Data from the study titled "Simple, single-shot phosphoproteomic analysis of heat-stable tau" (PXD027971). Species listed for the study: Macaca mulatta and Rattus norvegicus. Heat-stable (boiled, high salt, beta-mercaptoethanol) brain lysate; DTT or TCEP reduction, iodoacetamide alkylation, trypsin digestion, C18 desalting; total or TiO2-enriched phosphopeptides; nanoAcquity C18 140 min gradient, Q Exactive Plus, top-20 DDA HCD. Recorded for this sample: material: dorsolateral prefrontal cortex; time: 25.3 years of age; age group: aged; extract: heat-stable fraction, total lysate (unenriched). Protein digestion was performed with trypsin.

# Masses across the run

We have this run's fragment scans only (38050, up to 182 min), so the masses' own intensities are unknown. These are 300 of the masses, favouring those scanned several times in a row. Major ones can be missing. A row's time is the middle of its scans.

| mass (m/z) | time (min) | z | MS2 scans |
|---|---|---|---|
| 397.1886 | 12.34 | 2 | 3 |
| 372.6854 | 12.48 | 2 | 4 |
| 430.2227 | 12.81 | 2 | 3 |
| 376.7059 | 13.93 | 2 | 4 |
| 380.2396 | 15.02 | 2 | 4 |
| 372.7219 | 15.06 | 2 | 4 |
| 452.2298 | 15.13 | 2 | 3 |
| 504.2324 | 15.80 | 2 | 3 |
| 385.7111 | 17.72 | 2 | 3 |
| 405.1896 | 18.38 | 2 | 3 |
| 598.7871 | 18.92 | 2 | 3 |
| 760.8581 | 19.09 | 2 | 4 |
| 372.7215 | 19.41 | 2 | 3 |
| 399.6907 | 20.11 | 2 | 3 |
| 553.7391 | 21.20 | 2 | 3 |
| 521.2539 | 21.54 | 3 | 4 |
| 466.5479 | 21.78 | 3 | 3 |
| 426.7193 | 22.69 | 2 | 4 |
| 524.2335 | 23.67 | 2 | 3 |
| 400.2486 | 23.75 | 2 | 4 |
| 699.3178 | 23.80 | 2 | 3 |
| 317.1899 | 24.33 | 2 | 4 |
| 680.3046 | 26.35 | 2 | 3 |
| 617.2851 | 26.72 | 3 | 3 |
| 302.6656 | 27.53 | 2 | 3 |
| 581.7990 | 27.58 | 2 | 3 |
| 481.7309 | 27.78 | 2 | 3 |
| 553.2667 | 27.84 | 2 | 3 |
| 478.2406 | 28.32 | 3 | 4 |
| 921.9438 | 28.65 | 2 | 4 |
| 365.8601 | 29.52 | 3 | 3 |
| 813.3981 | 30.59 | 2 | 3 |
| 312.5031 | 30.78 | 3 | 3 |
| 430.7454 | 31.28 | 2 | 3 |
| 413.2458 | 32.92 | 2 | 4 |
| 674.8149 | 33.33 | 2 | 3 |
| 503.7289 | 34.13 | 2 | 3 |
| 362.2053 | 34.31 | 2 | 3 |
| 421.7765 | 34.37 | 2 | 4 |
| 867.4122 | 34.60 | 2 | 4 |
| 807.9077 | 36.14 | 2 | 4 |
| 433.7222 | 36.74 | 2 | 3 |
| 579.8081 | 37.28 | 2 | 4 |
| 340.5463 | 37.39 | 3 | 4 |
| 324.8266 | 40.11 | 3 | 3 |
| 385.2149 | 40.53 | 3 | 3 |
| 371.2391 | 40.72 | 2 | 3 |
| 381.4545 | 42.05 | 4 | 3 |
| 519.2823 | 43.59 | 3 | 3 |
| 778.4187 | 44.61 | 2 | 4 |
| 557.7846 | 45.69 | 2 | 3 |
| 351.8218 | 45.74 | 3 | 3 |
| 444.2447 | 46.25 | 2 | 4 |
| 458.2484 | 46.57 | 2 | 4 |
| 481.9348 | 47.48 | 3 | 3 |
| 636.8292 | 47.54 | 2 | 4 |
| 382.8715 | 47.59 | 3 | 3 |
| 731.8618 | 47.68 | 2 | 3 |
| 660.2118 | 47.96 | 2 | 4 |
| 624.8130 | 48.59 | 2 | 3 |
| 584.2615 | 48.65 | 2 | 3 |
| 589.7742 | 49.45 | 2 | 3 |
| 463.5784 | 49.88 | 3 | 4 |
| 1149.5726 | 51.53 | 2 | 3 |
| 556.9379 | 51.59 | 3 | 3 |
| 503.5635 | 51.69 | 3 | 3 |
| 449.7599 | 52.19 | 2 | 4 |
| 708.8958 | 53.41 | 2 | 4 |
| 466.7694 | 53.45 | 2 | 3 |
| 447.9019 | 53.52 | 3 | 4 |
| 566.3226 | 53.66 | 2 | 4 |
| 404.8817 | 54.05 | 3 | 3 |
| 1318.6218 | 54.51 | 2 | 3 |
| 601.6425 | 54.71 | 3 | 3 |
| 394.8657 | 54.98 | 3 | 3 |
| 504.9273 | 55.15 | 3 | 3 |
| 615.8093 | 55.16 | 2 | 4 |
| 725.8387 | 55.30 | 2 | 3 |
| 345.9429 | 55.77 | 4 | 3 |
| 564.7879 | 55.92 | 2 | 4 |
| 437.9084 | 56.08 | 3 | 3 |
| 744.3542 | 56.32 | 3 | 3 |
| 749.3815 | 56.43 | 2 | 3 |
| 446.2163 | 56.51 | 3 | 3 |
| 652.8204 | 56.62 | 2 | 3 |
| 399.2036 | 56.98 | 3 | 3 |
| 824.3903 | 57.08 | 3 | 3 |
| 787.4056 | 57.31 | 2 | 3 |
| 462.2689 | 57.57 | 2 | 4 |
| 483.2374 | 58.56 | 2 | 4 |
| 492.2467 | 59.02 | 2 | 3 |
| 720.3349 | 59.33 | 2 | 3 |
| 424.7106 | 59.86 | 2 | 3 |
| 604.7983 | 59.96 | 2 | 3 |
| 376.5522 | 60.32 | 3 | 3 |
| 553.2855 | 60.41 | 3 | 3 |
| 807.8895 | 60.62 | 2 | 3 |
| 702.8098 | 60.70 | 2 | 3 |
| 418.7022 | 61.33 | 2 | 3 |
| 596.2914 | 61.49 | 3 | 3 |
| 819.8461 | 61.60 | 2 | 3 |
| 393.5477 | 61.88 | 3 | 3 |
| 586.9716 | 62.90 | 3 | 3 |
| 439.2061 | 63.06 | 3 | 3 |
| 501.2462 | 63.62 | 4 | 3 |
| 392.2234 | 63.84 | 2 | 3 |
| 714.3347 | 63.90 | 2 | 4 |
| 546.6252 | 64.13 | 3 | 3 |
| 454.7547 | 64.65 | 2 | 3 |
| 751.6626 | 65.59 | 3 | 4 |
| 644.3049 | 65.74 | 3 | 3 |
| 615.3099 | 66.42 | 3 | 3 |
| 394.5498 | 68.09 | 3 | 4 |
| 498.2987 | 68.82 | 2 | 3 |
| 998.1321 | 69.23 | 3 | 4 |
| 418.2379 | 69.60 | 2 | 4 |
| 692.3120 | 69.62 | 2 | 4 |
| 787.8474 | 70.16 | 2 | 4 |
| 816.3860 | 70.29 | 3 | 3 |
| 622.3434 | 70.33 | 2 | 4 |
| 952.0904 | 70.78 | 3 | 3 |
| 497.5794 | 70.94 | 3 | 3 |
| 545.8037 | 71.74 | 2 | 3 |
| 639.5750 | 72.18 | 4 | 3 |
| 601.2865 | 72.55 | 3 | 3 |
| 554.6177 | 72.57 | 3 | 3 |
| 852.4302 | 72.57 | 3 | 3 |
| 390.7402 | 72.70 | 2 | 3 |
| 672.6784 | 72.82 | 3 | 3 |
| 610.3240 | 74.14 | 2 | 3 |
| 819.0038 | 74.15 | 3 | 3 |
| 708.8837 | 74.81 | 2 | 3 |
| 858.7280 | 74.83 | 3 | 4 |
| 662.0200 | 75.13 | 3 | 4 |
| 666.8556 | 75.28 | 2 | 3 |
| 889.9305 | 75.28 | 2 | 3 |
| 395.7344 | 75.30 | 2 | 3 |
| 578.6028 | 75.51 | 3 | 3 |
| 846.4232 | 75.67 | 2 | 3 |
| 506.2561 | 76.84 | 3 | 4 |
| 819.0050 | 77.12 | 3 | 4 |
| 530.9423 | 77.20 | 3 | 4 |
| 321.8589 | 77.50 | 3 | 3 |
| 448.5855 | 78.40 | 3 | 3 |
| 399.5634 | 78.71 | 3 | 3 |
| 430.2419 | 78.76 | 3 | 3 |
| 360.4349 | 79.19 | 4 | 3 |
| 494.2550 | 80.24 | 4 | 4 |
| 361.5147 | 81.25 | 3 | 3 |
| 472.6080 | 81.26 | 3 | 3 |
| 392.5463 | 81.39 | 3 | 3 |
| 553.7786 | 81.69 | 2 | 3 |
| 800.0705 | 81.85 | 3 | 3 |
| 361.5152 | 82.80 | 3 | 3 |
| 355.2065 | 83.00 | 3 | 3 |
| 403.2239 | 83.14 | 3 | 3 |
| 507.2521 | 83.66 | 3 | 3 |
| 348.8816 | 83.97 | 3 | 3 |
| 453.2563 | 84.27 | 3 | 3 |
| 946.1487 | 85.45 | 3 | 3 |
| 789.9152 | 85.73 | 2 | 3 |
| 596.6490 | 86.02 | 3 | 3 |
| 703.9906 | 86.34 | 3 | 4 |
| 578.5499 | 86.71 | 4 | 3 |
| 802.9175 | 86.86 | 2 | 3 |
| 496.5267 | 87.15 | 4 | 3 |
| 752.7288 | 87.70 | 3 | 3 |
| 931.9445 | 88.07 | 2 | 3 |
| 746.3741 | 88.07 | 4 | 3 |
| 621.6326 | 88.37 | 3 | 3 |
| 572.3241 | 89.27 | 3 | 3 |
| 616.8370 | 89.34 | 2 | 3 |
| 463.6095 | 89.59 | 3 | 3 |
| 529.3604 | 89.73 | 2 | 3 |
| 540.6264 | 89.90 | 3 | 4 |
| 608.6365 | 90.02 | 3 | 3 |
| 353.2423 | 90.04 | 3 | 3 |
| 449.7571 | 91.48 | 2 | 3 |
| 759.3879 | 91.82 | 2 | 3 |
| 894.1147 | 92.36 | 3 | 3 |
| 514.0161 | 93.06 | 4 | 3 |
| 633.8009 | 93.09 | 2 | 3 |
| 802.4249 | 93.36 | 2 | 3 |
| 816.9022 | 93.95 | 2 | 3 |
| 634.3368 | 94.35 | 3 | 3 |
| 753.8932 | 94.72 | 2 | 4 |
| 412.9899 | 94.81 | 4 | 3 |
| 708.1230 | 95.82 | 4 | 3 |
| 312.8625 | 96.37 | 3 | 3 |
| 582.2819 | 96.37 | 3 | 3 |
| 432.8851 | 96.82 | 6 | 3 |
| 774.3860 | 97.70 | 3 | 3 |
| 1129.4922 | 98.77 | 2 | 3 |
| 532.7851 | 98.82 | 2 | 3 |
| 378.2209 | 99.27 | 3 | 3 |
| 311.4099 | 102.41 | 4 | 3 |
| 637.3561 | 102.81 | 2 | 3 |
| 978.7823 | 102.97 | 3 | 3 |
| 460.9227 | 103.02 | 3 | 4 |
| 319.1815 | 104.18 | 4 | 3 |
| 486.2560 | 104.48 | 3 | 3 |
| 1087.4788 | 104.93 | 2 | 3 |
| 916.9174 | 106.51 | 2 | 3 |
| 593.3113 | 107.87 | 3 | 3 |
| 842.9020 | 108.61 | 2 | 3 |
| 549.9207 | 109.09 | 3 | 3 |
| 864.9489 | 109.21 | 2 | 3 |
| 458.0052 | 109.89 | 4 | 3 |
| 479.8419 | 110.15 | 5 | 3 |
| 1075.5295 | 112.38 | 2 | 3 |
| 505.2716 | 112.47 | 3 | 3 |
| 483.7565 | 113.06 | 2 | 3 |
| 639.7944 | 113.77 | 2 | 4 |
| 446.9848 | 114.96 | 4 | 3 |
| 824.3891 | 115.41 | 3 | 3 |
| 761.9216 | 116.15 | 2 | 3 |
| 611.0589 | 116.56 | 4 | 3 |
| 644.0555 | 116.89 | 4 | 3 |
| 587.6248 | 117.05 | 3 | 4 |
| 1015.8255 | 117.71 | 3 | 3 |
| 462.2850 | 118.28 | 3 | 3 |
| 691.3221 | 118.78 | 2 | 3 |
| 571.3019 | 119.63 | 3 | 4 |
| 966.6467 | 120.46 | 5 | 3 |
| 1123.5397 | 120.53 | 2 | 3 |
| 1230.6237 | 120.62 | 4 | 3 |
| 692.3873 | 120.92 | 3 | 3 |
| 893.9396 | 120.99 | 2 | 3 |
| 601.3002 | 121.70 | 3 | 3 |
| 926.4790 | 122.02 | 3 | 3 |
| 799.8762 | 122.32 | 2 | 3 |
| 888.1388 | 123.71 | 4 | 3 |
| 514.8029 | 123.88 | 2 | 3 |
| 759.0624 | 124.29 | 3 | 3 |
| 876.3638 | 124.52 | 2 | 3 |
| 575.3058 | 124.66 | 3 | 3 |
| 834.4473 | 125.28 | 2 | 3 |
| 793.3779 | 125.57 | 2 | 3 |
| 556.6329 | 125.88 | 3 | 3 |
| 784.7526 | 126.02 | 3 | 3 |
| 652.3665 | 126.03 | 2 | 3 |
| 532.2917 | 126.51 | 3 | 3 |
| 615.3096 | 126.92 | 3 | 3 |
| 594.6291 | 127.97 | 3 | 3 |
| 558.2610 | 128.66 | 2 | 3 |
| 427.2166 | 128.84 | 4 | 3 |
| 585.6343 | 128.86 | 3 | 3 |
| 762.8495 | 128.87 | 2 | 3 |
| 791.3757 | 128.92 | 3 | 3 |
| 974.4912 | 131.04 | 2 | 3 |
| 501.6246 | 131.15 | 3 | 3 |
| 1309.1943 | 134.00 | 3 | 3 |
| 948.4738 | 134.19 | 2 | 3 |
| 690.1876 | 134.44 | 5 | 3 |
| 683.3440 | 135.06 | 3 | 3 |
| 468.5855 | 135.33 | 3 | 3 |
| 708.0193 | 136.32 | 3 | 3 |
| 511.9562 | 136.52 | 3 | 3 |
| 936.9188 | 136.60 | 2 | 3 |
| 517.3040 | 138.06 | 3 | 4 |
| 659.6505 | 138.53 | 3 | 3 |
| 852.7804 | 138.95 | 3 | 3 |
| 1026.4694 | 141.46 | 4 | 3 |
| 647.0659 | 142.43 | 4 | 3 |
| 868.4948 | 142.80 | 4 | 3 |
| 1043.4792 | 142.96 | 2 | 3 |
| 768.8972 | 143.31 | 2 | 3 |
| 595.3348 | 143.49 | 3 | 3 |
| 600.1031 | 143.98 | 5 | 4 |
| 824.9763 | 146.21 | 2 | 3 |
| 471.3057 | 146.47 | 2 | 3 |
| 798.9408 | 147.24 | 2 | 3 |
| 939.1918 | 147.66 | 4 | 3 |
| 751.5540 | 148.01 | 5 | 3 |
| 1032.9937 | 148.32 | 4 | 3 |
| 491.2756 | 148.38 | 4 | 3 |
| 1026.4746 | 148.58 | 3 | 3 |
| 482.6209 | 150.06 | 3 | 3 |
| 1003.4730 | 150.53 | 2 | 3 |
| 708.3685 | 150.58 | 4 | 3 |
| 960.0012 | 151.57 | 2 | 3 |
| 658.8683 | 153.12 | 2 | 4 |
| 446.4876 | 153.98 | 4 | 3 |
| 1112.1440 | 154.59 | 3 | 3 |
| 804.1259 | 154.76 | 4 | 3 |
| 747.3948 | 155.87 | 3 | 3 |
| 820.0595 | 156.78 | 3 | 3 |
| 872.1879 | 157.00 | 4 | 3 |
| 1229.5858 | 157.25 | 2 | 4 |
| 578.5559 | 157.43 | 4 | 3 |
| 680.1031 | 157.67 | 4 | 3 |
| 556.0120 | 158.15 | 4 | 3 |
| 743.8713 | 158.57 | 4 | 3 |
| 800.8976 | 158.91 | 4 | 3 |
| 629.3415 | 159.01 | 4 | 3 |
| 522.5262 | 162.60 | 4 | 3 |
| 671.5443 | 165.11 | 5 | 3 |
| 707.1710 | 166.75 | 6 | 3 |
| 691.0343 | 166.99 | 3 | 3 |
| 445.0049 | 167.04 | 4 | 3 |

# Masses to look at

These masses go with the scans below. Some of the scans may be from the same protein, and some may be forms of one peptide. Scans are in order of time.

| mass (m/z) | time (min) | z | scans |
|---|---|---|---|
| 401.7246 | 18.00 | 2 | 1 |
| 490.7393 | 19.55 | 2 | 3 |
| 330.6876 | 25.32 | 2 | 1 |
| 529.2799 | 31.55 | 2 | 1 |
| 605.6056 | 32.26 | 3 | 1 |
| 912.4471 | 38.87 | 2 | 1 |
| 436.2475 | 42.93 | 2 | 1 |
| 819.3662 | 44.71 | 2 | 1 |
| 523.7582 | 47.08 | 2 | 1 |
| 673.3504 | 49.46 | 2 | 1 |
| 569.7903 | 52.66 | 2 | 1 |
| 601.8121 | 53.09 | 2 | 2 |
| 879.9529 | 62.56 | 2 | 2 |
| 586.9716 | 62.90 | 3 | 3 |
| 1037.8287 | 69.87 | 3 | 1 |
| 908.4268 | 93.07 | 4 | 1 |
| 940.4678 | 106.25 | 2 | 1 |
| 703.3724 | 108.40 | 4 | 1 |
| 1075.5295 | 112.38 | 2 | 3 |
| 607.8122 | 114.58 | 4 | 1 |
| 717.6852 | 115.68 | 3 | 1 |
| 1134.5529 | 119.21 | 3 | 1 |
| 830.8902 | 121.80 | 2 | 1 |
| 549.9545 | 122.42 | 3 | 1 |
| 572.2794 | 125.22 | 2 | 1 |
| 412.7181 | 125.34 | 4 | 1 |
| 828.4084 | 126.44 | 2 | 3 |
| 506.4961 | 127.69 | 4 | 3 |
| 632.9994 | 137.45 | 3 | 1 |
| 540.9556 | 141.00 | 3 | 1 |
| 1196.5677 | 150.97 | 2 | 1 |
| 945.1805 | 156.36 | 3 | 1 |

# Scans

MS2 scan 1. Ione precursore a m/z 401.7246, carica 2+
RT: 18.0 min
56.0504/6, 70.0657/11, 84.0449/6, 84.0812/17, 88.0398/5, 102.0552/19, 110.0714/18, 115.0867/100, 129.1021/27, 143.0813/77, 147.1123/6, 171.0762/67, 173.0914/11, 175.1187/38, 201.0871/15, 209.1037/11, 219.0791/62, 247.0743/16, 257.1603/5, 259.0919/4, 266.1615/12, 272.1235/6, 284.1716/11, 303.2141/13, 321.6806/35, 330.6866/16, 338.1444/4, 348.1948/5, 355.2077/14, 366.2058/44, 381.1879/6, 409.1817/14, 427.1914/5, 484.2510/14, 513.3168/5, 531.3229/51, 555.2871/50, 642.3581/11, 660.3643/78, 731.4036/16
Proposed peptide: AAEEVKR, 75%
Annotated peaks:
mz,ion
84.0449,immonium E-H2O
84.0812,immonium K-NH3
102.0552,immonium E
115.0867,a2
143.0813,b2
173.0914,internal AE-CO
175.1187,y1
201.0871,internal AE
257.1603,y4-H2O 2+
259.0919,internal EE
272.1235,b3
303.2141,y2
321.6806,y5-H2O 2+
330.6866,y5 2+
366.2058,y6 2+
513.3168,y4-H2O
531.3229,y4
642.3581,y5-H2O
660.3643,y5
731.4036,y6

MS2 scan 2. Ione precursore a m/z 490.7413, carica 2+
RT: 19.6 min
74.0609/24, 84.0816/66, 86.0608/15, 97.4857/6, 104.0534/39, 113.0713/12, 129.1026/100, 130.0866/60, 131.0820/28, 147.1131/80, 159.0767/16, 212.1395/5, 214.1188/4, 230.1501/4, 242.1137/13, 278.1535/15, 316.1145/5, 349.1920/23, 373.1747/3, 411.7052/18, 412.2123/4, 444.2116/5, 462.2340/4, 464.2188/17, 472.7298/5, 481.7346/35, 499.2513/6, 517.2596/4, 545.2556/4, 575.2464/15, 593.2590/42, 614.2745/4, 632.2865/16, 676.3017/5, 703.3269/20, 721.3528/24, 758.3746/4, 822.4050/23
Proposed peptide: GTTKEDAMK, 99%
Annotated peaks:
mz,ion
74.0609,immonium T
84.0816,immonium K-NH3
104.0534,immonium M
129.1026,y1-H2O
130.0866,y1-NH3
131.0820,a2
147.1131,y1
159.0767,b2
212.1395,internal TK-H2O
230.1501,internal TK
242.1137,b3-H2O
278.1535,y2
316.1145,internal EDA
349.1920,y3
373.1747,internal KED
411.7052,y7 2+
444.2116,internal KEDA
462.2340,y8 2+
464.2188,y4
481.7346,precursor-H2O 2+
499.2513,b5-H2O
517.2596,b5
575.2464,y5-H2O
593.2590,y5
614.2745,b6-H2O
632.2865,b6
703.3269,b7
721.3528,y6
822.4050,y7

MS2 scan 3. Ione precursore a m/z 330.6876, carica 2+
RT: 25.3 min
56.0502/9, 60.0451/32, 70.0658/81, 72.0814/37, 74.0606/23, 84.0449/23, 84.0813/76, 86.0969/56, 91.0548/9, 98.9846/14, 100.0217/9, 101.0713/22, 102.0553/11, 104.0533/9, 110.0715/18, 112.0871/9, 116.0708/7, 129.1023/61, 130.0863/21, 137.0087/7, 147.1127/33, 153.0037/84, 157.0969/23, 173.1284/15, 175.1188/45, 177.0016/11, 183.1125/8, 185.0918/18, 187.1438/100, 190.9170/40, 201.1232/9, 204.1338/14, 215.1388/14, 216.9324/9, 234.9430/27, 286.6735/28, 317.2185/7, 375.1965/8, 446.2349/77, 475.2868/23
Proposed peptide: SPSALGK picked at isotope +1, 85%
Annotated peaks:
mz,ion
60.0451,a1
70.0658,immonium P
84.0813,immonium K-NH3
86.0969,immonium L/I
129.1023,y1-H2O
130.0863,y1-NH3
147.1127,y1
157.0969,a2
185.0918,b2
204.1338,y2
286.6735,y6 2+
317.2185,y3
475.2868,y5

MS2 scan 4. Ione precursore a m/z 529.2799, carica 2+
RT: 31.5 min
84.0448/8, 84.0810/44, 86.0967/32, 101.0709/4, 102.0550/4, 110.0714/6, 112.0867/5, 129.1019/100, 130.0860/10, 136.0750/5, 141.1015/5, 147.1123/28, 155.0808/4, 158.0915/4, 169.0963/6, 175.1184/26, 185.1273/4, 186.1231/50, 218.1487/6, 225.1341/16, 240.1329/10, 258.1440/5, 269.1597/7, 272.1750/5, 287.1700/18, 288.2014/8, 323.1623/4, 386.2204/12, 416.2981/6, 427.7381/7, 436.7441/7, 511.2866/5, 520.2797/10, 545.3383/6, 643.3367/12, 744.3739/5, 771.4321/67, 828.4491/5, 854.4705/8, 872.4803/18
Proposed peptide: unassigned

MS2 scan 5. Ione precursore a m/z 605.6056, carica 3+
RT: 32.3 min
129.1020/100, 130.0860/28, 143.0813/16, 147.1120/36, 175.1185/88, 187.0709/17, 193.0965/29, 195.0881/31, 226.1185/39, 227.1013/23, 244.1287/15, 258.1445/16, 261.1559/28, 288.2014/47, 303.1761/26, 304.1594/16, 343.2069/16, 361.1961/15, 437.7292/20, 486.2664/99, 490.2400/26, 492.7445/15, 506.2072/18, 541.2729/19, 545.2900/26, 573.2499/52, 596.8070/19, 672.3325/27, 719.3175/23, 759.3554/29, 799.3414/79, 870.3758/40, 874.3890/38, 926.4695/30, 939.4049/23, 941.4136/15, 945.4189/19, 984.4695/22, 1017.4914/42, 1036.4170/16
Proposed peptide: KAEEDPEAADSGEPQNK, 99%
Annotated peaks:
mz,ion
129.1020,y1-H2O
130.0860,y1-NH3
147.1120,y1
244.1287,y2-NH3
261.1559,y2
486.2664,y4
573.2499,b5
672.3325,y6
759.3554,y7
799.3414,b7
870.3758,b8
874.3890,y8
941.4136,b9
945.4189,y9

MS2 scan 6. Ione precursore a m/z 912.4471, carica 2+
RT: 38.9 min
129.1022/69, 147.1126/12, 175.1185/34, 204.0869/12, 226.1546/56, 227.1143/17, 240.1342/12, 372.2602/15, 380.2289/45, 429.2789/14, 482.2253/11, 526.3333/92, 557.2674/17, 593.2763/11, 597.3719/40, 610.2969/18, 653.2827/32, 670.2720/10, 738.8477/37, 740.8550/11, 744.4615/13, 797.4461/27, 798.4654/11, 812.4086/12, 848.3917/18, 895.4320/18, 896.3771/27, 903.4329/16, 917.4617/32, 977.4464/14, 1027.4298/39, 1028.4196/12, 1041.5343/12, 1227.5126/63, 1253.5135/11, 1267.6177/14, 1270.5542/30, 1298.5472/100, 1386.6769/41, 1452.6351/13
Proposed peptide: AEAERPEEDAEAPGPKK, 90%
Annotated peaks:
mz,ion
129.1022,y1-H2O
147.1126,y1
226.1546,internal PK
372.2602,y3
380.2289,internal PGPK
429.2789,y4
526.3333,y5
557.2674,b5
597.3719,y6
797.4461,y8
812.4086,y15 2+
903.4329,precursor-H2O 2+
1027.4298,b9
1227.5126,b11
1267.6177,y12
1270.5542,a12
1298.5472,b12
1452.6351,b14

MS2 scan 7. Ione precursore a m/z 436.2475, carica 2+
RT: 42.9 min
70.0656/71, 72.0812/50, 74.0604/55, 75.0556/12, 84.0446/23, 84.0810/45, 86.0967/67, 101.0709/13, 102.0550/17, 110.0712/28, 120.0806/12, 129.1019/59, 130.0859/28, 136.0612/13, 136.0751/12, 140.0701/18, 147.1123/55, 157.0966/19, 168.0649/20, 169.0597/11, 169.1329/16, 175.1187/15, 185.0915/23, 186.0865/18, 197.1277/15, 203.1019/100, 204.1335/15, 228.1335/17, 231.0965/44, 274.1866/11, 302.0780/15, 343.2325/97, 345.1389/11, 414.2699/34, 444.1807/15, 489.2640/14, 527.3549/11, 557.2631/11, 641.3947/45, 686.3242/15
Proposed peptide: TENLAPVK, 99%
Annotated peaks:
mz,ion
70.0656,immonium P
72.0812,immonium V
74.0604,a1
84.0446,immonium E-H2O
84.0810,immonium K-NH3
86.0967,immonium L/I
102.0550,immonium E
129.1019,y1-H2O
130.0859,y1-NH3
147.1123,y1
169.1329,internal PV-CO
197.1277,internal PV
203.1019,a2
228.1335,internal NL
231.0965,b2
343.2325,y3
345.1389,b3
414.2699,y4
527.3549,y5
641.3947,y6

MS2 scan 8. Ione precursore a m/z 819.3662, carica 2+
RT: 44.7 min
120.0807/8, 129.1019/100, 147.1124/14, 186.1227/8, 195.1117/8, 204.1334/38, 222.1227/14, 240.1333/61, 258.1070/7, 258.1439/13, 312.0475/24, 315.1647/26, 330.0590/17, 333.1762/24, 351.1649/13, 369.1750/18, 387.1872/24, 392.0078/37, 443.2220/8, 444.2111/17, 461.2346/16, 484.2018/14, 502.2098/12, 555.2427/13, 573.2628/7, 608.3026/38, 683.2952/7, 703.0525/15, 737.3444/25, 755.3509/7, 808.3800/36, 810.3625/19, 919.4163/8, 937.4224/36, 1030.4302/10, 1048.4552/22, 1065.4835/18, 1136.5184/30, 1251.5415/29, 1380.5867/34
Proposed peptide: EKEDAQEAEFQEGK, 99%
Annotated peaks:
mz,ion
120.0807,immonium F
129.1019,y1-H2O
147.1124,y1
186.1227,y2-H2O
204.1334,y2
240.1333,b2-H2O
258.1070,internal QE
258.1439,b2
315.1647,y3-H2O
333.1762,y3
369.1750,b3-H2O
387.1872,b3
443.2220,y4-H2O
444.2111,y4-NH3
461.2346,y4
484.2018,b4-H2O
502.2098,b4
555.2427,b5-H2O
608.3026,y5
683.2952,b6-H2O
737.3444,y6
808.3800,y7
810.3625,precursor-H2O 2+
919.4163,y8-H2O
937.4224,y8
1030.4302,b9
1048.4552,y9-NH3
1065.4835,y9
1136.5184,y10
1251.5415,y11
1380.5867,y12

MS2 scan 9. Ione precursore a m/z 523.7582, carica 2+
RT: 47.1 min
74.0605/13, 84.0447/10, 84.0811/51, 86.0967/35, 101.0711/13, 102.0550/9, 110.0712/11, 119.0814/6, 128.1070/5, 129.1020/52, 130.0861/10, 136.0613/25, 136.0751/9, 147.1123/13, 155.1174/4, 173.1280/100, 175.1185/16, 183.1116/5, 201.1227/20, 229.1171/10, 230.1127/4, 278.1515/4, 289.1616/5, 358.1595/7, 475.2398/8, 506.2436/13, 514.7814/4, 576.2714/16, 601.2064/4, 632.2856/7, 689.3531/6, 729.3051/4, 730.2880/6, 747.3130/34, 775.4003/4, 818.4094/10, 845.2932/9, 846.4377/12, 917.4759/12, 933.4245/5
Proposed peptide: LDELSAENR, 99%
Annotated peaks:
mz,ion
84.0447,immonium E-H2O
86.0967,immonium L/I
102.0550,immonium E
175.1185,y1
201.1227,a2
229.1171,b2
289.1616,y2
358.1595,b3
576.2714,y5
689.3531,y6
933.4245,y8

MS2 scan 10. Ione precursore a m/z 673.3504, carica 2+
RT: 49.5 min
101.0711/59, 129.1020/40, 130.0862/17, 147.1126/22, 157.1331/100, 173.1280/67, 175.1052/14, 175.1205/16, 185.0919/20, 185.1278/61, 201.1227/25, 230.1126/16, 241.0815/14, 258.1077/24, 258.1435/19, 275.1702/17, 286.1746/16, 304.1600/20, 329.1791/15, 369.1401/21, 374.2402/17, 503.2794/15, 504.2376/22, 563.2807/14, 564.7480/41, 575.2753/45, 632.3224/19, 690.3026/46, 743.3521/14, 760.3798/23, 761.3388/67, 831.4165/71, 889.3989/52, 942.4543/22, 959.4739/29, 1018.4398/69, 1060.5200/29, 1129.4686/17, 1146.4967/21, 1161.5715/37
Proposed peptide: AITTQAQEEVQK, 99%
Annotated peaks:
mz,ion
101.0711,immonium Q
129.1020,y1-H2O
130.0862,y1-NH3
147.1126,y1
157.1331,a2
185.1278,b2
230.1126,internal TQ
258.1077,internal QE
258.1435,y2-NH3
275.1702,y2
286.1746,b3
374.2402,y3
503.2794,y4
632.3224,y5
743.3521,y6-NH3
760.3798,y6
831.4165,y7
942.4543,y8-NH3
959.4739,y8
1060.5200,y9
1161.5715,y10
Probable co-eluting peptide: SLQEQADAAEER [z=2] - b2 201.1227, y2 304.1600, b3 329.1791, y4 504.2376, y5 575.2753, y6 690.3026, y7 761.3388, y8 889.3989, y9 1018.4398, y10 1146.4967

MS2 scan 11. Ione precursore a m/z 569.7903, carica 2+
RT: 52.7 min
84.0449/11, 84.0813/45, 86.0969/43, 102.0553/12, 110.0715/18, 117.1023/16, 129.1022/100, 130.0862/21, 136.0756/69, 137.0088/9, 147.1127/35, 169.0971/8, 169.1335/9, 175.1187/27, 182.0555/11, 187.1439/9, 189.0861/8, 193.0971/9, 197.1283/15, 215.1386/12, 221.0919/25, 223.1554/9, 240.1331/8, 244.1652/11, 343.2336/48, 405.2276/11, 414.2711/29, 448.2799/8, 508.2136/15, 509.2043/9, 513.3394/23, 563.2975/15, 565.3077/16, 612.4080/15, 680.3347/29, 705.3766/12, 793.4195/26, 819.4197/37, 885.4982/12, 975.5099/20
Proposed peptide: YGVNEQTSLK, 99%
Annotated peaks:
mz,ion
84.0449,immonium E-H2O
84.0813,immonium K-NH3
86.0969,immonium L/I
102.0553,immonium E
129.1022,y1-H2O
130.0862,y1-NH3
136.0756,immonium Y
147.1127,y1
193.0971,a2
221.0919,b2
448.2799,y4
705.3766,y6
819.4197,y7
975.5099,y9

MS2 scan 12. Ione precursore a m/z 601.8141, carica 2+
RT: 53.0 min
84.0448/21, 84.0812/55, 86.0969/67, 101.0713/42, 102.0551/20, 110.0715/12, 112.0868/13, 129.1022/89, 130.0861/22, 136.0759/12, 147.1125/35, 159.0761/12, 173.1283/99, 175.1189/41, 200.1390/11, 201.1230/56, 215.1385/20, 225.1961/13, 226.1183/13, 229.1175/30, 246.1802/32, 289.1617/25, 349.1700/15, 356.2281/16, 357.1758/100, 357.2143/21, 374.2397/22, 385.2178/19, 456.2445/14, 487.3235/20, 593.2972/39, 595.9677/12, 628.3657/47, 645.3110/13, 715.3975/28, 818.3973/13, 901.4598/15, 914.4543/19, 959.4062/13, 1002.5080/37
Proposed peptide: RLDELSAENR, 90%
Annotated peaks:
mz,ion
84.0448,immonium E-H2O
86.0969,immonium L/I
102.0551,immonium E
112.0868,immonium R-NH3
175.1189,y1
289.1617,y2
385.2178,b3
593.2972,precursor-NH3 2+
818.3973,y7
914.4543,b8

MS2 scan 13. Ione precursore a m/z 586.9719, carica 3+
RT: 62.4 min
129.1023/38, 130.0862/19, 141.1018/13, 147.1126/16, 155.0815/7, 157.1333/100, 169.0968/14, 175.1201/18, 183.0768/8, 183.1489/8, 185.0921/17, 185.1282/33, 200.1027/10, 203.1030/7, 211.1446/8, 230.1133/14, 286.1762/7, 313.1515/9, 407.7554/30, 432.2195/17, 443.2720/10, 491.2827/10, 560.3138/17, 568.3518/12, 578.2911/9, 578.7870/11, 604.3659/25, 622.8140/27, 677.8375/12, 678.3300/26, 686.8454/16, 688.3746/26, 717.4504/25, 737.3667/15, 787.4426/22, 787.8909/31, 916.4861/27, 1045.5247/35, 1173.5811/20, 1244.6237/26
Relative to scan 10, the neutral mass is about 413.21 Da heavier. Shared peaks include that scan's b2 and b3. Moved by the same mass: scan 10's y1 to 560.3138 (y4 here), y2 to 688.3746 (y5 here), y3 to 787.4426 (y6 here), y4 to 916.4861 (y7 here), y5 to 1045.5247 (y8 here).
Proposed peptide: AITTQAQEEVQKQER, 99%
Annotated peaks:
mz,ion
157.1333,a2
175.1201,y1
185.0921,internal TT-H2O
185.1282,b2
200.1027,internal QA
203.1030,internal TT
230.1133,internal TQ
286.1762,b3
432.2195,y3
560.3138,y4
578.2911,y9-H2O 2+
578.7870,y9-NH3 2+
622.8140,y10 2+
677.8375,y11-H2O 2+
678.3300,y11-NH3 2+
686.8454,y11 2+
688.3746,y5
737.3667,y12 2+
787.4426,y6
787.8909,y13 2+
916.4861,y7
1045.5247,y8
1173.5811,y9
1244.6237,y10

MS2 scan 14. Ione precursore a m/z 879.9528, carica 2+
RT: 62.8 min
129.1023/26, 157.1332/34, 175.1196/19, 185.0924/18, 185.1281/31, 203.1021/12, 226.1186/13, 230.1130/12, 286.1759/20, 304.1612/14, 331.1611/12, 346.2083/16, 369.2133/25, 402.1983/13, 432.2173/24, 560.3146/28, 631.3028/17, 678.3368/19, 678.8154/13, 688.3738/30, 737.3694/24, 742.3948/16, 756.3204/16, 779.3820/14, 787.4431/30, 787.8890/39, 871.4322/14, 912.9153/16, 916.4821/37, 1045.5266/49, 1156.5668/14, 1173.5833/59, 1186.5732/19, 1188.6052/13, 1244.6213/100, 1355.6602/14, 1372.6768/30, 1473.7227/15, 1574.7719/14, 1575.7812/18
Same neutral mass as scan 13, at another charge and at about the same time. Recurring here: that scan's y5, y6, y7, y8, y9, y10, y12 2+ and y13 2+.
Proposed peptide: AITTQAQEEVQKQER, 99%
Annotated peaks:
mz,ion
157.1332,a2
175.1196,y1
185.0924,internal TT-H2O
185.1281,b2
203.1021,internal TT
230.1130,internal TQ
286.1759,b3
304.1612,y2
331.1611,internal TTQ
369.2133,b4-H2O
402.1983,internal TTQA
432.2173,y3
560.3146,y4
678.3368,y11-NH3 2+
688.3738,y5
737.3694,y12 2+
779.3820,y13-NH3 2+
787.4431,y6
787.8890,y13 2+
871.4322,precursor-NH3 2+
916.4821,y7
1045.5266,y8
1156.5668,y9-NH3
1173.5833,y9
1244.6213,y10
1355.6602,y11-NH3
1372.6768,y11
1473.7227,y12
1574.7719,y13
1575.7812,y13 isotope

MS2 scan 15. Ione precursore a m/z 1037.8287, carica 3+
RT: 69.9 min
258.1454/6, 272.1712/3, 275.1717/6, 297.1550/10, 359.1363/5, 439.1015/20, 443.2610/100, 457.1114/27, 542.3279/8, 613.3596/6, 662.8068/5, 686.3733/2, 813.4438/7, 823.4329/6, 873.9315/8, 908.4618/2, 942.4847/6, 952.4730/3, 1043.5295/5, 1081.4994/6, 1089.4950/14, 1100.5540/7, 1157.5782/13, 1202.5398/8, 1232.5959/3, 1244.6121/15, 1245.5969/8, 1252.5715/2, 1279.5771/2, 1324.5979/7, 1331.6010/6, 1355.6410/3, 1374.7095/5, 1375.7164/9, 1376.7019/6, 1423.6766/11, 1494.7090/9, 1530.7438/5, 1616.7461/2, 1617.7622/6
Proposed peptide: DKTVEIHEENEVASGTQSGGTEAEAVPAQK, 99%
Annotated peaks:
mz,ion
258.1454,y2-NH3
275.1717,y2
297.1550,internal PAQ
443.2610,y4
542.3279,y5
613.3596,y6
662.8068,b11 2+
686.3733,b6
813.4438,y8
823.4329,b7
942.4847,y9
952.4730,b8
1043.5295,y10
1081.4994,b9
1100.5540,y11
1157.5782,y12
1244.6121,y13
1324.5979,b11
1355.6410,y14-NH3
1423.6766,b12
1494.7090,b13
1530.7438,y16
1617.7622,y17

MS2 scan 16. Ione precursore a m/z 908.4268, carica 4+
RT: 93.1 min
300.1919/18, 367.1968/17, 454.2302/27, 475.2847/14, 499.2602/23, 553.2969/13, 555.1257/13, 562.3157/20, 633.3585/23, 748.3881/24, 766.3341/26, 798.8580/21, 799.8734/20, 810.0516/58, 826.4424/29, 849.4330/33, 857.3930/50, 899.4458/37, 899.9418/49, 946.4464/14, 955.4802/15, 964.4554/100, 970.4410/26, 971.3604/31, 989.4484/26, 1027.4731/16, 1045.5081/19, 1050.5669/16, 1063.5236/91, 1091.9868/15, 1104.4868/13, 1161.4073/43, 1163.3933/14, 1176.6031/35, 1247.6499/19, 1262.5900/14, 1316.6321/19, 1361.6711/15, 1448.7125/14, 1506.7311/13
Proposed peptide: SLVEPKEDEKGGDVDDPENQNSALVDTDASGGLTK picked at isotope +1, 40% / SLVEPKEDEKGGDVDDPENQ(deam)NSALVDTDASGGLTK, 25% / SLVEPKEDEKGGDVDDPEN(deam)QNSALVDTDASGGLTK, 25%
Annotated peaks (first sequence):
mz,ion
300.1919,b3
475.2847,y5
562.3157,y6
633.3585,y7
748.3881,y8
799.8734,b15 2+
849.4330,y9
857.3930,b16 2+
946.4464,y10-H2O
964.4554,y10
970.4410,b18 2+
1027.4731,b19 2+
1045.5081,y11-H2O
1063.5236,y11
1176.6031,y12
1247.6499,y13
1448.7125,y15

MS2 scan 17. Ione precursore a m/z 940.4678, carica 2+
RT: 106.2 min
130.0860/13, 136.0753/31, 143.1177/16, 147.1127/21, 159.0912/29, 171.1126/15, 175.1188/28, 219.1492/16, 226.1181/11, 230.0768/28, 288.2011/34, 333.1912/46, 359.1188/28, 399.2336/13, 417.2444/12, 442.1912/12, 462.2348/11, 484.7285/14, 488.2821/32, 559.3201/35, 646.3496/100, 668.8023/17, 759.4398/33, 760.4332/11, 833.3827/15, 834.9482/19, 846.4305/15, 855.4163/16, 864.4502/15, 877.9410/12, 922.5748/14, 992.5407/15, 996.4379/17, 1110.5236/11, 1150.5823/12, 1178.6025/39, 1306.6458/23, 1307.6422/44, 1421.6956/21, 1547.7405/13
Proposed peptide: GLSSDLEGEKTTSLEWK, 99%
Annotated peaks:
mz,ion
130.0860,y1-NH3
143.1177,a2
147.1127,y1
159.0912,immonium W
171.1126,b2
333.1912,y2
442.1912,b5-H2O
462.2348,y3
846.4305,y7-H2O
855.4163,y15 2+
864.4502,y7
992.5407,y8
1178.6025,y10
1307.6422,y11
1547.7405,b15

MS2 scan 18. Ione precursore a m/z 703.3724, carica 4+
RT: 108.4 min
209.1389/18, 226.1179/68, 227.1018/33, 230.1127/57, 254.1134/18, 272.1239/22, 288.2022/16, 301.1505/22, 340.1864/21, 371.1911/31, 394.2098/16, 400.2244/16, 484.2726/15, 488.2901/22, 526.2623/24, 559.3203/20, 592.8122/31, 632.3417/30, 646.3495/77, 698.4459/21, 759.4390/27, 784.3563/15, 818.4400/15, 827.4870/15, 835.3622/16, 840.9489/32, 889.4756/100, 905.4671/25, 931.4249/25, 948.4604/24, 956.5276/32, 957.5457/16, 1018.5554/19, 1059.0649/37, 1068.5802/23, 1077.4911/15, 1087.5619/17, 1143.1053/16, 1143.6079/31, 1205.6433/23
Proposed peptide: SAAAPQPAPELPPLQHHGQLLEQPQR, 90%
Annotated peaks:
mz,ion
230.1127,b3
301.1505,b4
340.1864,internal PEL
371.1911,internal LEQ
394.2098,internal APQP
484.2726,internal QLLE
526.2623,b6
840.9489,y14 2+
889.4756,y15 2+
1059.0649,y18 2+
1068.5802,y9
1143.1053,y20 2+
1143.6079,y20 2+ isotope
1205.6433,y10

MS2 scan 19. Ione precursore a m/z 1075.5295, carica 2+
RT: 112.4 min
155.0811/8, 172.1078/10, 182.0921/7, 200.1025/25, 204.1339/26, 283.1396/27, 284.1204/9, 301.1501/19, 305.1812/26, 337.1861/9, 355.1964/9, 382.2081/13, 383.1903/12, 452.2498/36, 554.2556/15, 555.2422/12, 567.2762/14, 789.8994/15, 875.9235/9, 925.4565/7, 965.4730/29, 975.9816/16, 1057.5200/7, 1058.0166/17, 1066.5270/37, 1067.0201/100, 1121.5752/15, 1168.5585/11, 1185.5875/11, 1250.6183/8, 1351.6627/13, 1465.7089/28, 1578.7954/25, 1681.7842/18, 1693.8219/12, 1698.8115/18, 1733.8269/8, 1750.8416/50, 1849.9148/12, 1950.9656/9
Proposed peptide: QATVGDINTERPGMLDFTGK, 99%
Annotated peaks:
mz,ion
155.0811,internal PG
172.1078,a2
182.0921,b2-H2O
200.1025,b2
204.1339,y2
283.1396,b3-H2O
284.1204,b3-NH3
301.1501,b3
305.1812,y3
382.2081,b4-H2O
383.1903,b4-NH3
452.2498,y4
554.2556,b6-H2O
555.2422,b6-NH3
567.2762,y5
789.8994,y14 2+
875.9235,y16 2+
925.4565,y17 2+
965.4730,y9
975.9816,y18 2+
1066.5270,precursor-H2O 2+
1067.0201,precursor-NH3 2+
1121.5752,y10
1168.5585,b11-NH3
1185.5875,b11
1250.6183,y11
1351.6627,y12
1465.7089,y13
1578.7954,y14
1681.7842,b16-NH3
1693.8219,y15
1698.8115,b16
1733.8269,y16-NH3
1750.8416,y16
1849.9148,y17
1950.9656,y18

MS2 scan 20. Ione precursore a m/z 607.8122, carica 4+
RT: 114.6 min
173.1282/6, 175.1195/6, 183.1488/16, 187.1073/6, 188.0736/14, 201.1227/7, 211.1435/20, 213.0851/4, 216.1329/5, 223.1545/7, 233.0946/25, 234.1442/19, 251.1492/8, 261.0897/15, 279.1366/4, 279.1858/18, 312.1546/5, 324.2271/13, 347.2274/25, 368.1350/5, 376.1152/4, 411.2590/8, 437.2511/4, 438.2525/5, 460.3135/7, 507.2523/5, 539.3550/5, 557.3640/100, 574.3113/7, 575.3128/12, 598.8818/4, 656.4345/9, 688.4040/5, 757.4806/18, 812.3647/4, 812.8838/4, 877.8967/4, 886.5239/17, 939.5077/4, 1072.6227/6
Proposed peptide: MEDTLEHTDKGVSVETVPILSK, 90%
Annotated peaks:
mz,ion
173.1282,internal TV-CO
183.1488,internal PI-CO
187.1073,internal VS
201.1227,internal TV
211.1435,internal PI
216.1329,y2-H2O
233.0946,a2
234.1442,y2
261.0897,b2
279.1858,y5 2+
324.2271,internal PIL
347.2274,y3
376.1152,b3
411.2590,internal TVPI
460.3135,y4
539.3550,y5-H2O
557.3640,y5
656.4345,y6
757.4806,y7
877.8967,b16-H2O 2+
886.5239,y8
1072.6227,y10

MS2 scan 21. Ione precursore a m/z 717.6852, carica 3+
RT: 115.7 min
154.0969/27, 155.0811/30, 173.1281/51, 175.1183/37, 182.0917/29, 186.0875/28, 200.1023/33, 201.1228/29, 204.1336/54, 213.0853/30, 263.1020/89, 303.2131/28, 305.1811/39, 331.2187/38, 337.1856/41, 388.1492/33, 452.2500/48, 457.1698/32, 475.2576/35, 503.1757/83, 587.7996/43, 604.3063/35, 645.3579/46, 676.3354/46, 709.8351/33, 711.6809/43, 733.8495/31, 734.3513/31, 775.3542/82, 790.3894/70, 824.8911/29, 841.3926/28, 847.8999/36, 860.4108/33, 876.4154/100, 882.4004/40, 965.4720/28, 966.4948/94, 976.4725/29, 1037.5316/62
Against scan 19, the neutral mass is about 0.99 Da heavier. The peaks in common include that scan's b2, y2, y3, y4 and y9. Shifted by that mass, divided by the ion's charge: scan 19's y14 2+ to 790.3894, y16 2+ to 876.4154, y18 2+ to 976.4725.
Proposed peptide: QATVGDIN(deam)TERPGMLDFTGK, 99%
Annotated peaks:
mz,ion
182.0917,b2-H2O
200.1023,b2
204.1336,y2
305.1811,y3
452.2500,y4
676.3354,y12 2+
711.6809,precursor-H2O 3+
733.8495,y13 2+
734.3513,y13 2+ isotope
790.3894,y14 2+
841.3926,b16-H2O 2+
847.8999,y15 2+
876.4154,y16 2+
965.4720,y9
976.4725,y18 2+

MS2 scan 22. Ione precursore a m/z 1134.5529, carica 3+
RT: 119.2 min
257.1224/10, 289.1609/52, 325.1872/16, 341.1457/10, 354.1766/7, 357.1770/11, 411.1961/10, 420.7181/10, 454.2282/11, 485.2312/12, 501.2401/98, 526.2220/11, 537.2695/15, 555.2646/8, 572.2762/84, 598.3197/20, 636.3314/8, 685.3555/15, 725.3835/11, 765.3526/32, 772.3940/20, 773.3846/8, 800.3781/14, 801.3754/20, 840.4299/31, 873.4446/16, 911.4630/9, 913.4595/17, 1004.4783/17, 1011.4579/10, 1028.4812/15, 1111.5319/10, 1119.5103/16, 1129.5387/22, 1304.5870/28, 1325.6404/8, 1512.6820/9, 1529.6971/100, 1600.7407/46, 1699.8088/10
Proposed peptide: unknown

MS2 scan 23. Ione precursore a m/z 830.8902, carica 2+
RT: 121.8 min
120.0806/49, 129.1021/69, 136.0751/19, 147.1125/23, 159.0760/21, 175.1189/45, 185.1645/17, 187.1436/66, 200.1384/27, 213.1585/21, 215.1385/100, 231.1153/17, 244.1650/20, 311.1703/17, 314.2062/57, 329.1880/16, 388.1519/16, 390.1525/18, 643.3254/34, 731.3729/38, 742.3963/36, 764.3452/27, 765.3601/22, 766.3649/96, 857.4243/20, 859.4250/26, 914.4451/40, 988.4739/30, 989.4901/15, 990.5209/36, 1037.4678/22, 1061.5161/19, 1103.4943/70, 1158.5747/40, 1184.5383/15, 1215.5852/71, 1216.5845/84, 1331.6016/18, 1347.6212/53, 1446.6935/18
Proposed peptide: SATGEGPFGDVGWAGPR, 99%
Annotated peaks:
mz,ion
120.0806,immonium F
159.0760,b2
175.1189,y1
329.1880,y3
643.3254,y6
742.3963,y7
857.4243,y8
914.4451,y9
1061.5161,y10
1158.5747,y11
1215.5852,y12
1216.5845,y12 isotope

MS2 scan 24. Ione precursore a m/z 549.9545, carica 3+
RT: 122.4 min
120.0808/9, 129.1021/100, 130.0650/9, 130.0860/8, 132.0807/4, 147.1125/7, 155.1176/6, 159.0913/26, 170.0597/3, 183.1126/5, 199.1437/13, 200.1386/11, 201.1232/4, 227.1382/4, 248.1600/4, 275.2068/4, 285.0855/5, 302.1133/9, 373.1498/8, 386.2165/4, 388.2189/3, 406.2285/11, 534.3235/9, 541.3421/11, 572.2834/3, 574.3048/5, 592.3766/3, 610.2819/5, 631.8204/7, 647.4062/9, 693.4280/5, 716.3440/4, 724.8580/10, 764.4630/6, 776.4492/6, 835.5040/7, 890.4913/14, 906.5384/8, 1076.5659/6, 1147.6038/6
Proposed peptide: AKWDAWNELKGTTK, 99%
Annotated peaks:
mz,ion
129.1021,y1-H2O
130.0860,y1-NH3
147.1125,y1
159.0913,immonium W
183.1126,b2-NH3
200.1386,b2
248.1600,y2
302.1133,internal WD
373.1498,internal WDA
386.2165,b3
388.2189,y4-H2O
406.2285,y4
534.3235,y5
572.2834,b5
574.3048,y10 2+
631.8204,y11 2+
647.4062,y6
716.3440,y12-NH3 2+
724.8580,y12 2+
776.4492,y7
890.4913,y8
1076.5659,y9
1147.6038,y10

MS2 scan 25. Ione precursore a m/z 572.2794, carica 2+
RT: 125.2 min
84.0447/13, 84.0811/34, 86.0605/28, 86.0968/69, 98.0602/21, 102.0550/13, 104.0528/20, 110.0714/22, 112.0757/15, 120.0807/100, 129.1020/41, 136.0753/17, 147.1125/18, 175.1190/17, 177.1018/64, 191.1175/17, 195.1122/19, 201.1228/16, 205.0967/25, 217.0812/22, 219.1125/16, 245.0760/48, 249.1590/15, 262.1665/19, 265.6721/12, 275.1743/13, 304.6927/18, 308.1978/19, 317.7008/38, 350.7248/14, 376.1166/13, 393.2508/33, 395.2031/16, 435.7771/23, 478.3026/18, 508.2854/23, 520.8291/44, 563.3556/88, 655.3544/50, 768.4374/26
Proposed peptide: DEMLFIYGR, 99%
Annotated peaks:
mz,ion
84.0447,immonium E-H2O
86.0968,immonium L/I
102.0550,immonium E
104.0528,immonium M
120.0807,immonium F
136.0753,immonium Y
175.1190,y1
217.0812,a2
245.0760,b2
376.1166,b3
395.2031,y3
508.2854,y4
655.3544,y5
768.4374,y6

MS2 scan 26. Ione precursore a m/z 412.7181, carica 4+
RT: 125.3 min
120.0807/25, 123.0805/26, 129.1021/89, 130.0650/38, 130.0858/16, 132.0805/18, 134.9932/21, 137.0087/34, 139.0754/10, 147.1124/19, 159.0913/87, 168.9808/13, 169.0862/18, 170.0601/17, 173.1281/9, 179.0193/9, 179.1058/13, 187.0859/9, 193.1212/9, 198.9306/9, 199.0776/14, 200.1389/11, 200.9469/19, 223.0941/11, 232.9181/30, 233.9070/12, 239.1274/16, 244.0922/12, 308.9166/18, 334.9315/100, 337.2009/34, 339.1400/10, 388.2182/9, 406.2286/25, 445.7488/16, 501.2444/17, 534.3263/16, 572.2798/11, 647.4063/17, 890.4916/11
Same neutral mass as scan 24, in a different charge state, but 3 min later. Shared peaks include scan 24's b2, b5, y1, y4, y5, y6 and y8.
Proposed peptide: AKWDAWNELKGTTK, 99%
Annotated peaks:
mz,ion
129.1021,y1-H2O
130.0858,y1-NH3
147.1124,y1
159.0913,immonium W
200.1389,b2
388.2182,y4-H2O
406.2286,y4
445.7488,y8 2+
501.2444,b4
534.3263,y5
572.2798,b5
647.4063,y6
890.4916,y8

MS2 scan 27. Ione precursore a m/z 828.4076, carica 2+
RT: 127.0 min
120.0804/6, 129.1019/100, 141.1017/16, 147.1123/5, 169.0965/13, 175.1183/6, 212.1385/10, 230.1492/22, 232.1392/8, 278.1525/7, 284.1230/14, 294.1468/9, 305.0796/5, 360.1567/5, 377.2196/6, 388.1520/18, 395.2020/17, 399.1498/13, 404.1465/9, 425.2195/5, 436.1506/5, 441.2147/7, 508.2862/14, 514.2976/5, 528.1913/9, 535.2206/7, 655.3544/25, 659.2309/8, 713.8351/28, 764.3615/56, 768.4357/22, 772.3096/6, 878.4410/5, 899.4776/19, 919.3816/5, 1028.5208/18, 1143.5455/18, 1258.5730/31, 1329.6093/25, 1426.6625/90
Against scan 25, the neutral mass is about 512.26 Da heavier. Shared peaks include scan 25's y1, y3, y4, y5 and y6.
Proposed peptide: TKPADDEMLFIYGR, 99%
Annotated peaks:
mz,ion
120.0804,immonium F
141.1017,internal PA-CO
169.0965,internal PA
175.1183,y1
212.1385,b2-H2O
230.1492,b2
232.1392,y2
284.1230,internal PAD
395.2020,y3
399.1498,internal PADD
508.2862,y4
528.1913,internal PADDE
655.3544,y5
659.2309,internal PADDEM
713.8351,y12 2+
768.4357,y6
899.4776,y7
1028.5208,y8
1143.5455,y9
1258.5730,y10
1329.6093,y11
1426.6625,y12

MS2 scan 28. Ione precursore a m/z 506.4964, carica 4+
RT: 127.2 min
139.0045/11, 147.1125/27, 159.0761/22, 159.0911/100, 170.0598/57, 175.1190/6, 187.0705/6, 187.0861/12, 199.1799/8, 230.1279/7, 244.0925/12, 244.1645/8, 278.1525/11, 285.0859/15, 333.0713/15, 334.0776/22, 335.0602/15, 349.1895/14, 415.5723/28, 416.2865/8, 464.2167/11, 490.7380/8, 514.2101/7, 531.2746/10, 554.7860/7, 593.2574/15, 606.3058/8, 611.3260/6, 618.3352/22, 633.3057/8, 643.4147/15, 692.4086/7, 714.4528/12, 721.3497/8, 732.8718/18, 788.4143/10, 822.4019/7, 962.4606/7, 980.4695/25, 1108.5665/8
Against scan 2, the neutral mass is about 1042.49 Da heavier. Recurring here: that scan's y1, y2, y3, y4, y5, y6 and y7.
Proposed peptide: WDAWNELKGTTKEDAMK, 99%
Annotated peaks:
mz,ion
147.1125,y1
159.0761,internal GT
159.0911,immonium W
187.0705,internal DA
244.0925,internal NE
278.1525,y2
349.1895,y3
464.2167,y4
490.7380,y9 2+
554.7860,y10 2+
593.2574,y5
611.3260,y11 2+
721.3497,y6
732.8718,y13 2+
822.4019,y7
962.4606,y9-H2O
980.4695,y9
1108.5665,y10

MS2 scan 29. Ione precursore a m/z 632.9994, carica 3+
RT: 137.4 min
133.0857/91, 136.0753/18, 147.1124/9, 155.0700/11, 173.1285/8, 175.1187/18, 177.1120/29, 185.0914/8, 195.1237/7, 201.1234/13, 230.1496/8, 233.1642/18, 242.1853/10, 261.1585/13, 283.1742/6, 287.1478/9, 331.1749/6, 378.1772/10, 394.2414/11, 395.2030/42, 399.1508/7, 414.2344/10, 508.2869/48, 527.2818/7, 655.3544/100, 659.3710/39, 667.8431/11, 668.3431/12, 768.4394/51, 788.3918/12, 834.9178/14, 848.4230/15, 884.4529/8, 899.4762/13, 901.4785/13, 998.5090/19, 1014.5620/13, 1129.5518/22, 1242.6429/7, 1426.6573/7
Against scan 27, this peptide measures about 241.18 Da heavier. Recurring here: scan 27's y1, y3, y4, y5, y6, y7 and y12.
Proposed peptide: LKTKPADDEMLFIYGR, 99%
Annotated peaks:
mz,ion
136.0753,immonium Y
175.1187,y1
230.1496,internal KT
233.1642,internal LF-CO
242.1853,b2
261.1585,internal LF
378.1772,y3-NH3
395.2030,y3
399.1508,internal PADD
508.2869,y4
655.3544,y5
768.4394,y6
899.4762,y7
998.5090,b9
1129.5518,b10
1242.6429,b11
1426.6573,y12

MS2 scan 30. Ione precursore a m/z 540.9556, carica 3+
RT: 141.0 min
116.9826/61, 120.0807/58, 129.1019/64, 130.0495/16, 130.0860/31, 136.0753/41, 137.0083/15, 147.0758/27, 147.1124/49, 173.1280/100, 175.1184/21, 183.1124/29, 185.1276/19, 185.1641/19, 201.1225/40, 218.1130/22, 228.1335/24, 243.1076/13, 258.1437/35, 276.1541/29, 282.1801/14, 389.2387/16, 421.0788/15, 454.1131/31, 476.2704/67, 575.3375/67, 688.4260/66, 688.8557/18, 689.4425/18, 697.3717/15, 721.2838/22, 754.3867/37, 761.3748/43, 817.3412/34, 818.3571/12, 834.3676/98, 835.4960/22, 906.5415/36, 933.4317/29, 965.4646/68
Proposed peptide: LNQNLNDVLVSLEK, carrying a sodium ion in place of a proton (+21.982 Da) at an undetermined site, 90%
Annotated peaks:
mz,ion
129.1019,y1-H2O
130.0860,y1-NH3
147.1124,y1
173.1280,internal SL-CO
183.1124,internal SL-H2O
201.1225,internal SL
228.1335,b2
243.1076,internal NQ
258.1437,y2-H2O
276.1541,y2
389.2387,y3
476.2704,y4
575.3375,y5
688.4260,y6
688.8557,y12-NH3 2+
754.3867,y13 2+
817.3412,b7-NH3
834.3676,b7
933.4317,b8

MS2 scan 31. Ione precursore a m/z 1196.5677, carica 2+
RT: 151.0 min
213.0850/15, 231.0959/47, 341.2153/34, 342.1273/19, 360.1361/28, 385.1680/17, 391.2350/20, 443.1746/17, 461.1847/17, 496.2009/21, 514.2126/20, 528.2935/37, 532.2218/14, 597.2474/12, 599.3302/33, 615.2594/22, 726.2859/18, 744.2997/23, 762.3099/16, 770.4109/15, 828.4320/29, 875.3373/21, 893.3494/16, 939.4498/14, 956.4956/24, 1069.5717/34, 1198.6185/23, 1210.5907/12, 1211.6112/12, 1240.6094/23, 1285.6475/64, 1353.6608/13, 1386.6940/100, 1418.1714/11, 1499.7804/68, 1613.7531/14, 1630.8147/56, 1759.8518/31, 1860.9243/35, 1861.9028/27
Proposed peptide: TEETATEMLTSELQTQAHMIK, 99%
Annotated peaks:
mz,ion
213.0850,b2-H2O
231.0959,b2
342.1273,b3-H2O
360.1361,b3
391.2350,y3
443.1746,b4-H2O
461.1847,b4
514.2126,b5-H2O
528.2935,y4
532.2218,b5
599.3302,y5
615.2594,b6-H2O
744.2997,b7-H2O
762.3099,b7
828.4320,y7
875.3373,b8-H2O
893.3494,b8
956.4956,y8
1069.5717,y9
1198.6185,y10
1285.6475,y11
1386.6940,y12
1499.7804,y13
1630.8147,y14
1759.8518,y15
1860.9243,y16

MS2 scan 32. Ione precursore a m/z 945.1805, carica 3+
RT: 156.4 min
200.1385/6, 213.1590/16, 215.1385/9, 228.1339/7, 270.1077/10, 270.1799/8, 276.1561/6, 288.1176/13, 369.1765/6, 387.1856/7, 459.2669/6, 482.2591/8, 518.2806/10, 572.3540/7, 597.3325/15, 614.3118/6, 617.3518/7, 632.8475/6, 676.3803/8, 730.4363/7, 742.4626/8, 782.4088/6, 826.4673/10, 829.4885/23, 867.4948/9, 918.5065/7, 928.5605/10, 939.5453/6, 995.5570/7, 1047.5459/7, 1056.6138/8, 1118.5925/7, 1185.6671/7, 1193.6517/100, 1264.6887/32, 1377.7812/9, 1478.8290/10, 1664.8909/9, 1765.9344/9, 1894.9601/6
Proposed peptide: VLGETVNILETGETLAPTGAHLVLEEK, 99%
Annotated peaks:
mz,ion
200.1385,internal NI-CO
213.1590,b2
215.1385,internal TL
228.1339,internal NI
270.1077,internal GET-H2O
270.1799,b3
276.1561,y2
288.1176,internal GET
387.1856,y3-H2O
482.2591,b5-H2O
518.2806,y4
597.3325,y11 2+
617.3518,y5
632.8475,y12 2+
730.4363,y6
826.4673,b8
867.4948,y7
939.5453,b9
995.5570,y9
1193.6517,y11
1264.6887,y12
1377.7812,y13
1478.8290,y14
1664.8909,y16
1765.9344,y17
1894.9601,y18

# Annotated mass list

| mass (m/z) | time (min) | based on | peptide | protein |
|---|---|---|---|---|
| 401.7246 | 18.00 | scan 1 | AAEEVKR (uncertain) | DBI, if the peptide is right |
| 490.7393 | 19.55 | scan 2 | GTTKEDAMK | DBI |
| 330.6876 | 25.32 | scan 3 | SPSALGK picked at isotope +1 | IQSEC3 |
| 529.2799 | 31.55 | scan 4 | unknown | - |
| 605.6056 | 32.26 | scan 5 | KAEEDPEAADSGEPQNK | TERF2IP |
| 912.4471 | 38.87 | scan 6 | AEAERPEEDAEAPGPKK | AKAP12 |
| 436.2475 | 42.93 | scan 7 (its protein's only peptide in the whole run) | TENLAPVK | Fez1 (rests on one peptide) |
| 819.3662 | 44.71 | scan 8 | EKEDAQEAEFQEGK | AKAP12 |
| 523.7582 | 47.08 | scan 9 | LDELSAENR | IQSEC3 |
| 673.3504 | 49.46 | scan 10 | AITTQAQEEVQK | AKAP12 |
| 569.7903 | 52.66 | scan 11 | YGVNEQTSLK | ARHGAP21 |
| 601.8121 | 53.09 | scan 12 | RLDELSAENR | IQSEC3 |
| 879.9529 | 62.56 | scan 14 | AITTQAQEEVQKQER | AKAP12 |
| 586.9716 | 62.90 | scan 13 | AITTQAQEEVQKQER | AKAP12 |
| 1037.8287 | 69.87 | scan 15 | DKTVEIHEENEVASGTQSGGTEAEAVPAQK | AKAP12 |
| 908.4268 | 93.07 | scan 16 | SLVEPKEDEKGGDVDDPENQNSALVDTDASGGLTK picked at isotope +1 (modification uncertain) | AKAP12 |
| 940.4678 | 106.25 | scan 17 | GLSSDLEGEKTTSLEWK | AKAP12 |
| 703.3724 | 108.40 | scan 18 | SAAAPQPAPELPPLQHHGQLLEQPQR | IQSEC3 |
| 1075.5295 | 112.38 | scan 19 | QATVGDINTERPGMLDFTGK | DBI |
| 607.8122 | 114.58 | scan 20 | MEDTLEHTDKGVSVETVPILSK | AKAP12 |
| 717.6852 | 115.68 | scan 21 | QATVGDIN(deam)TERPGMLDFTGK | DBI |
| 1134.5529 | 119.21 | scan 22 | unknown | - |
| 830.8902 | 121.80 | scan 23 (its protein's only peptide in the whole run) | SATGEGPFGDVGWAGPR | KCNQ2 (rests on one peptide) |
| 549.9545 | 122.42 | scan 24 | AKWDAWNELKGTTK | DBI |
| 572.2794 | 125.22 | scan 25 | DEMLFIYGR | DBI |
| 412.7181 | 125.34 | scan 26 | AKWDAWNELKGTTK | DBI |
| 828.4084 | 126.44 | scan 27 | TKPADDEMLFIYGR | DBI |
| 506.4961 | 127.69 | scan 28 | WDAWNELKGTTKEDAMK | DBI |
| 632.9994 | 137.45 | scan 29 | LKTKPADDEMLFIYGR | DBI |
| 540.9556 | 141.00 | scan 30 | LNQNLNDVLVSLEK plus a sodium ion in place of a proton (+21.982 Da), site not determined | Myc box-dependent-interacting protein 1 (G7NB43) |
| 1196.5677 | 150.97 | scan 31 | TEETATEMLTSELQTQAHMIK | AKAP12 |
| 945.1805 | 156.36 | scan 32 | VLGETVNILETGETLAPTGAHLVLEEK | AKAP12 |

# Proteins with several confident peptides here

- Scans 2, 19, 21, 24, 25, 26, 27, 28 and 29: 7 peptides of Acyl-CoA-binding protein (DBI, A0A1D5QGH2). These scans cover residues 76-91 and 94-132 of its 147 residues. Scan 1 may belong here too.
- Scans 3, 9, 12 and 18: 4 peptides of IQ motif and SEC7 domain-containing protein 3 (IQSEC3, F7HP69). These scans cover residues 42-51, 101-126 and 171-177 of its 1187 residues.
- Scans 6, 8, 10, 13, 14, 15, 16, 17, 20, 31 and 32: 10 peptides of A-kinase anchor protein 12 isoform 1 (AKAP12, H9G276). These scans cover residues 1072-1088, 1189-1218, 1239-1260, 1430-1456, 1495-1511, 1565-1585, 1692-1726, 1738-1751 and 1759-1773 of its 1783 residues.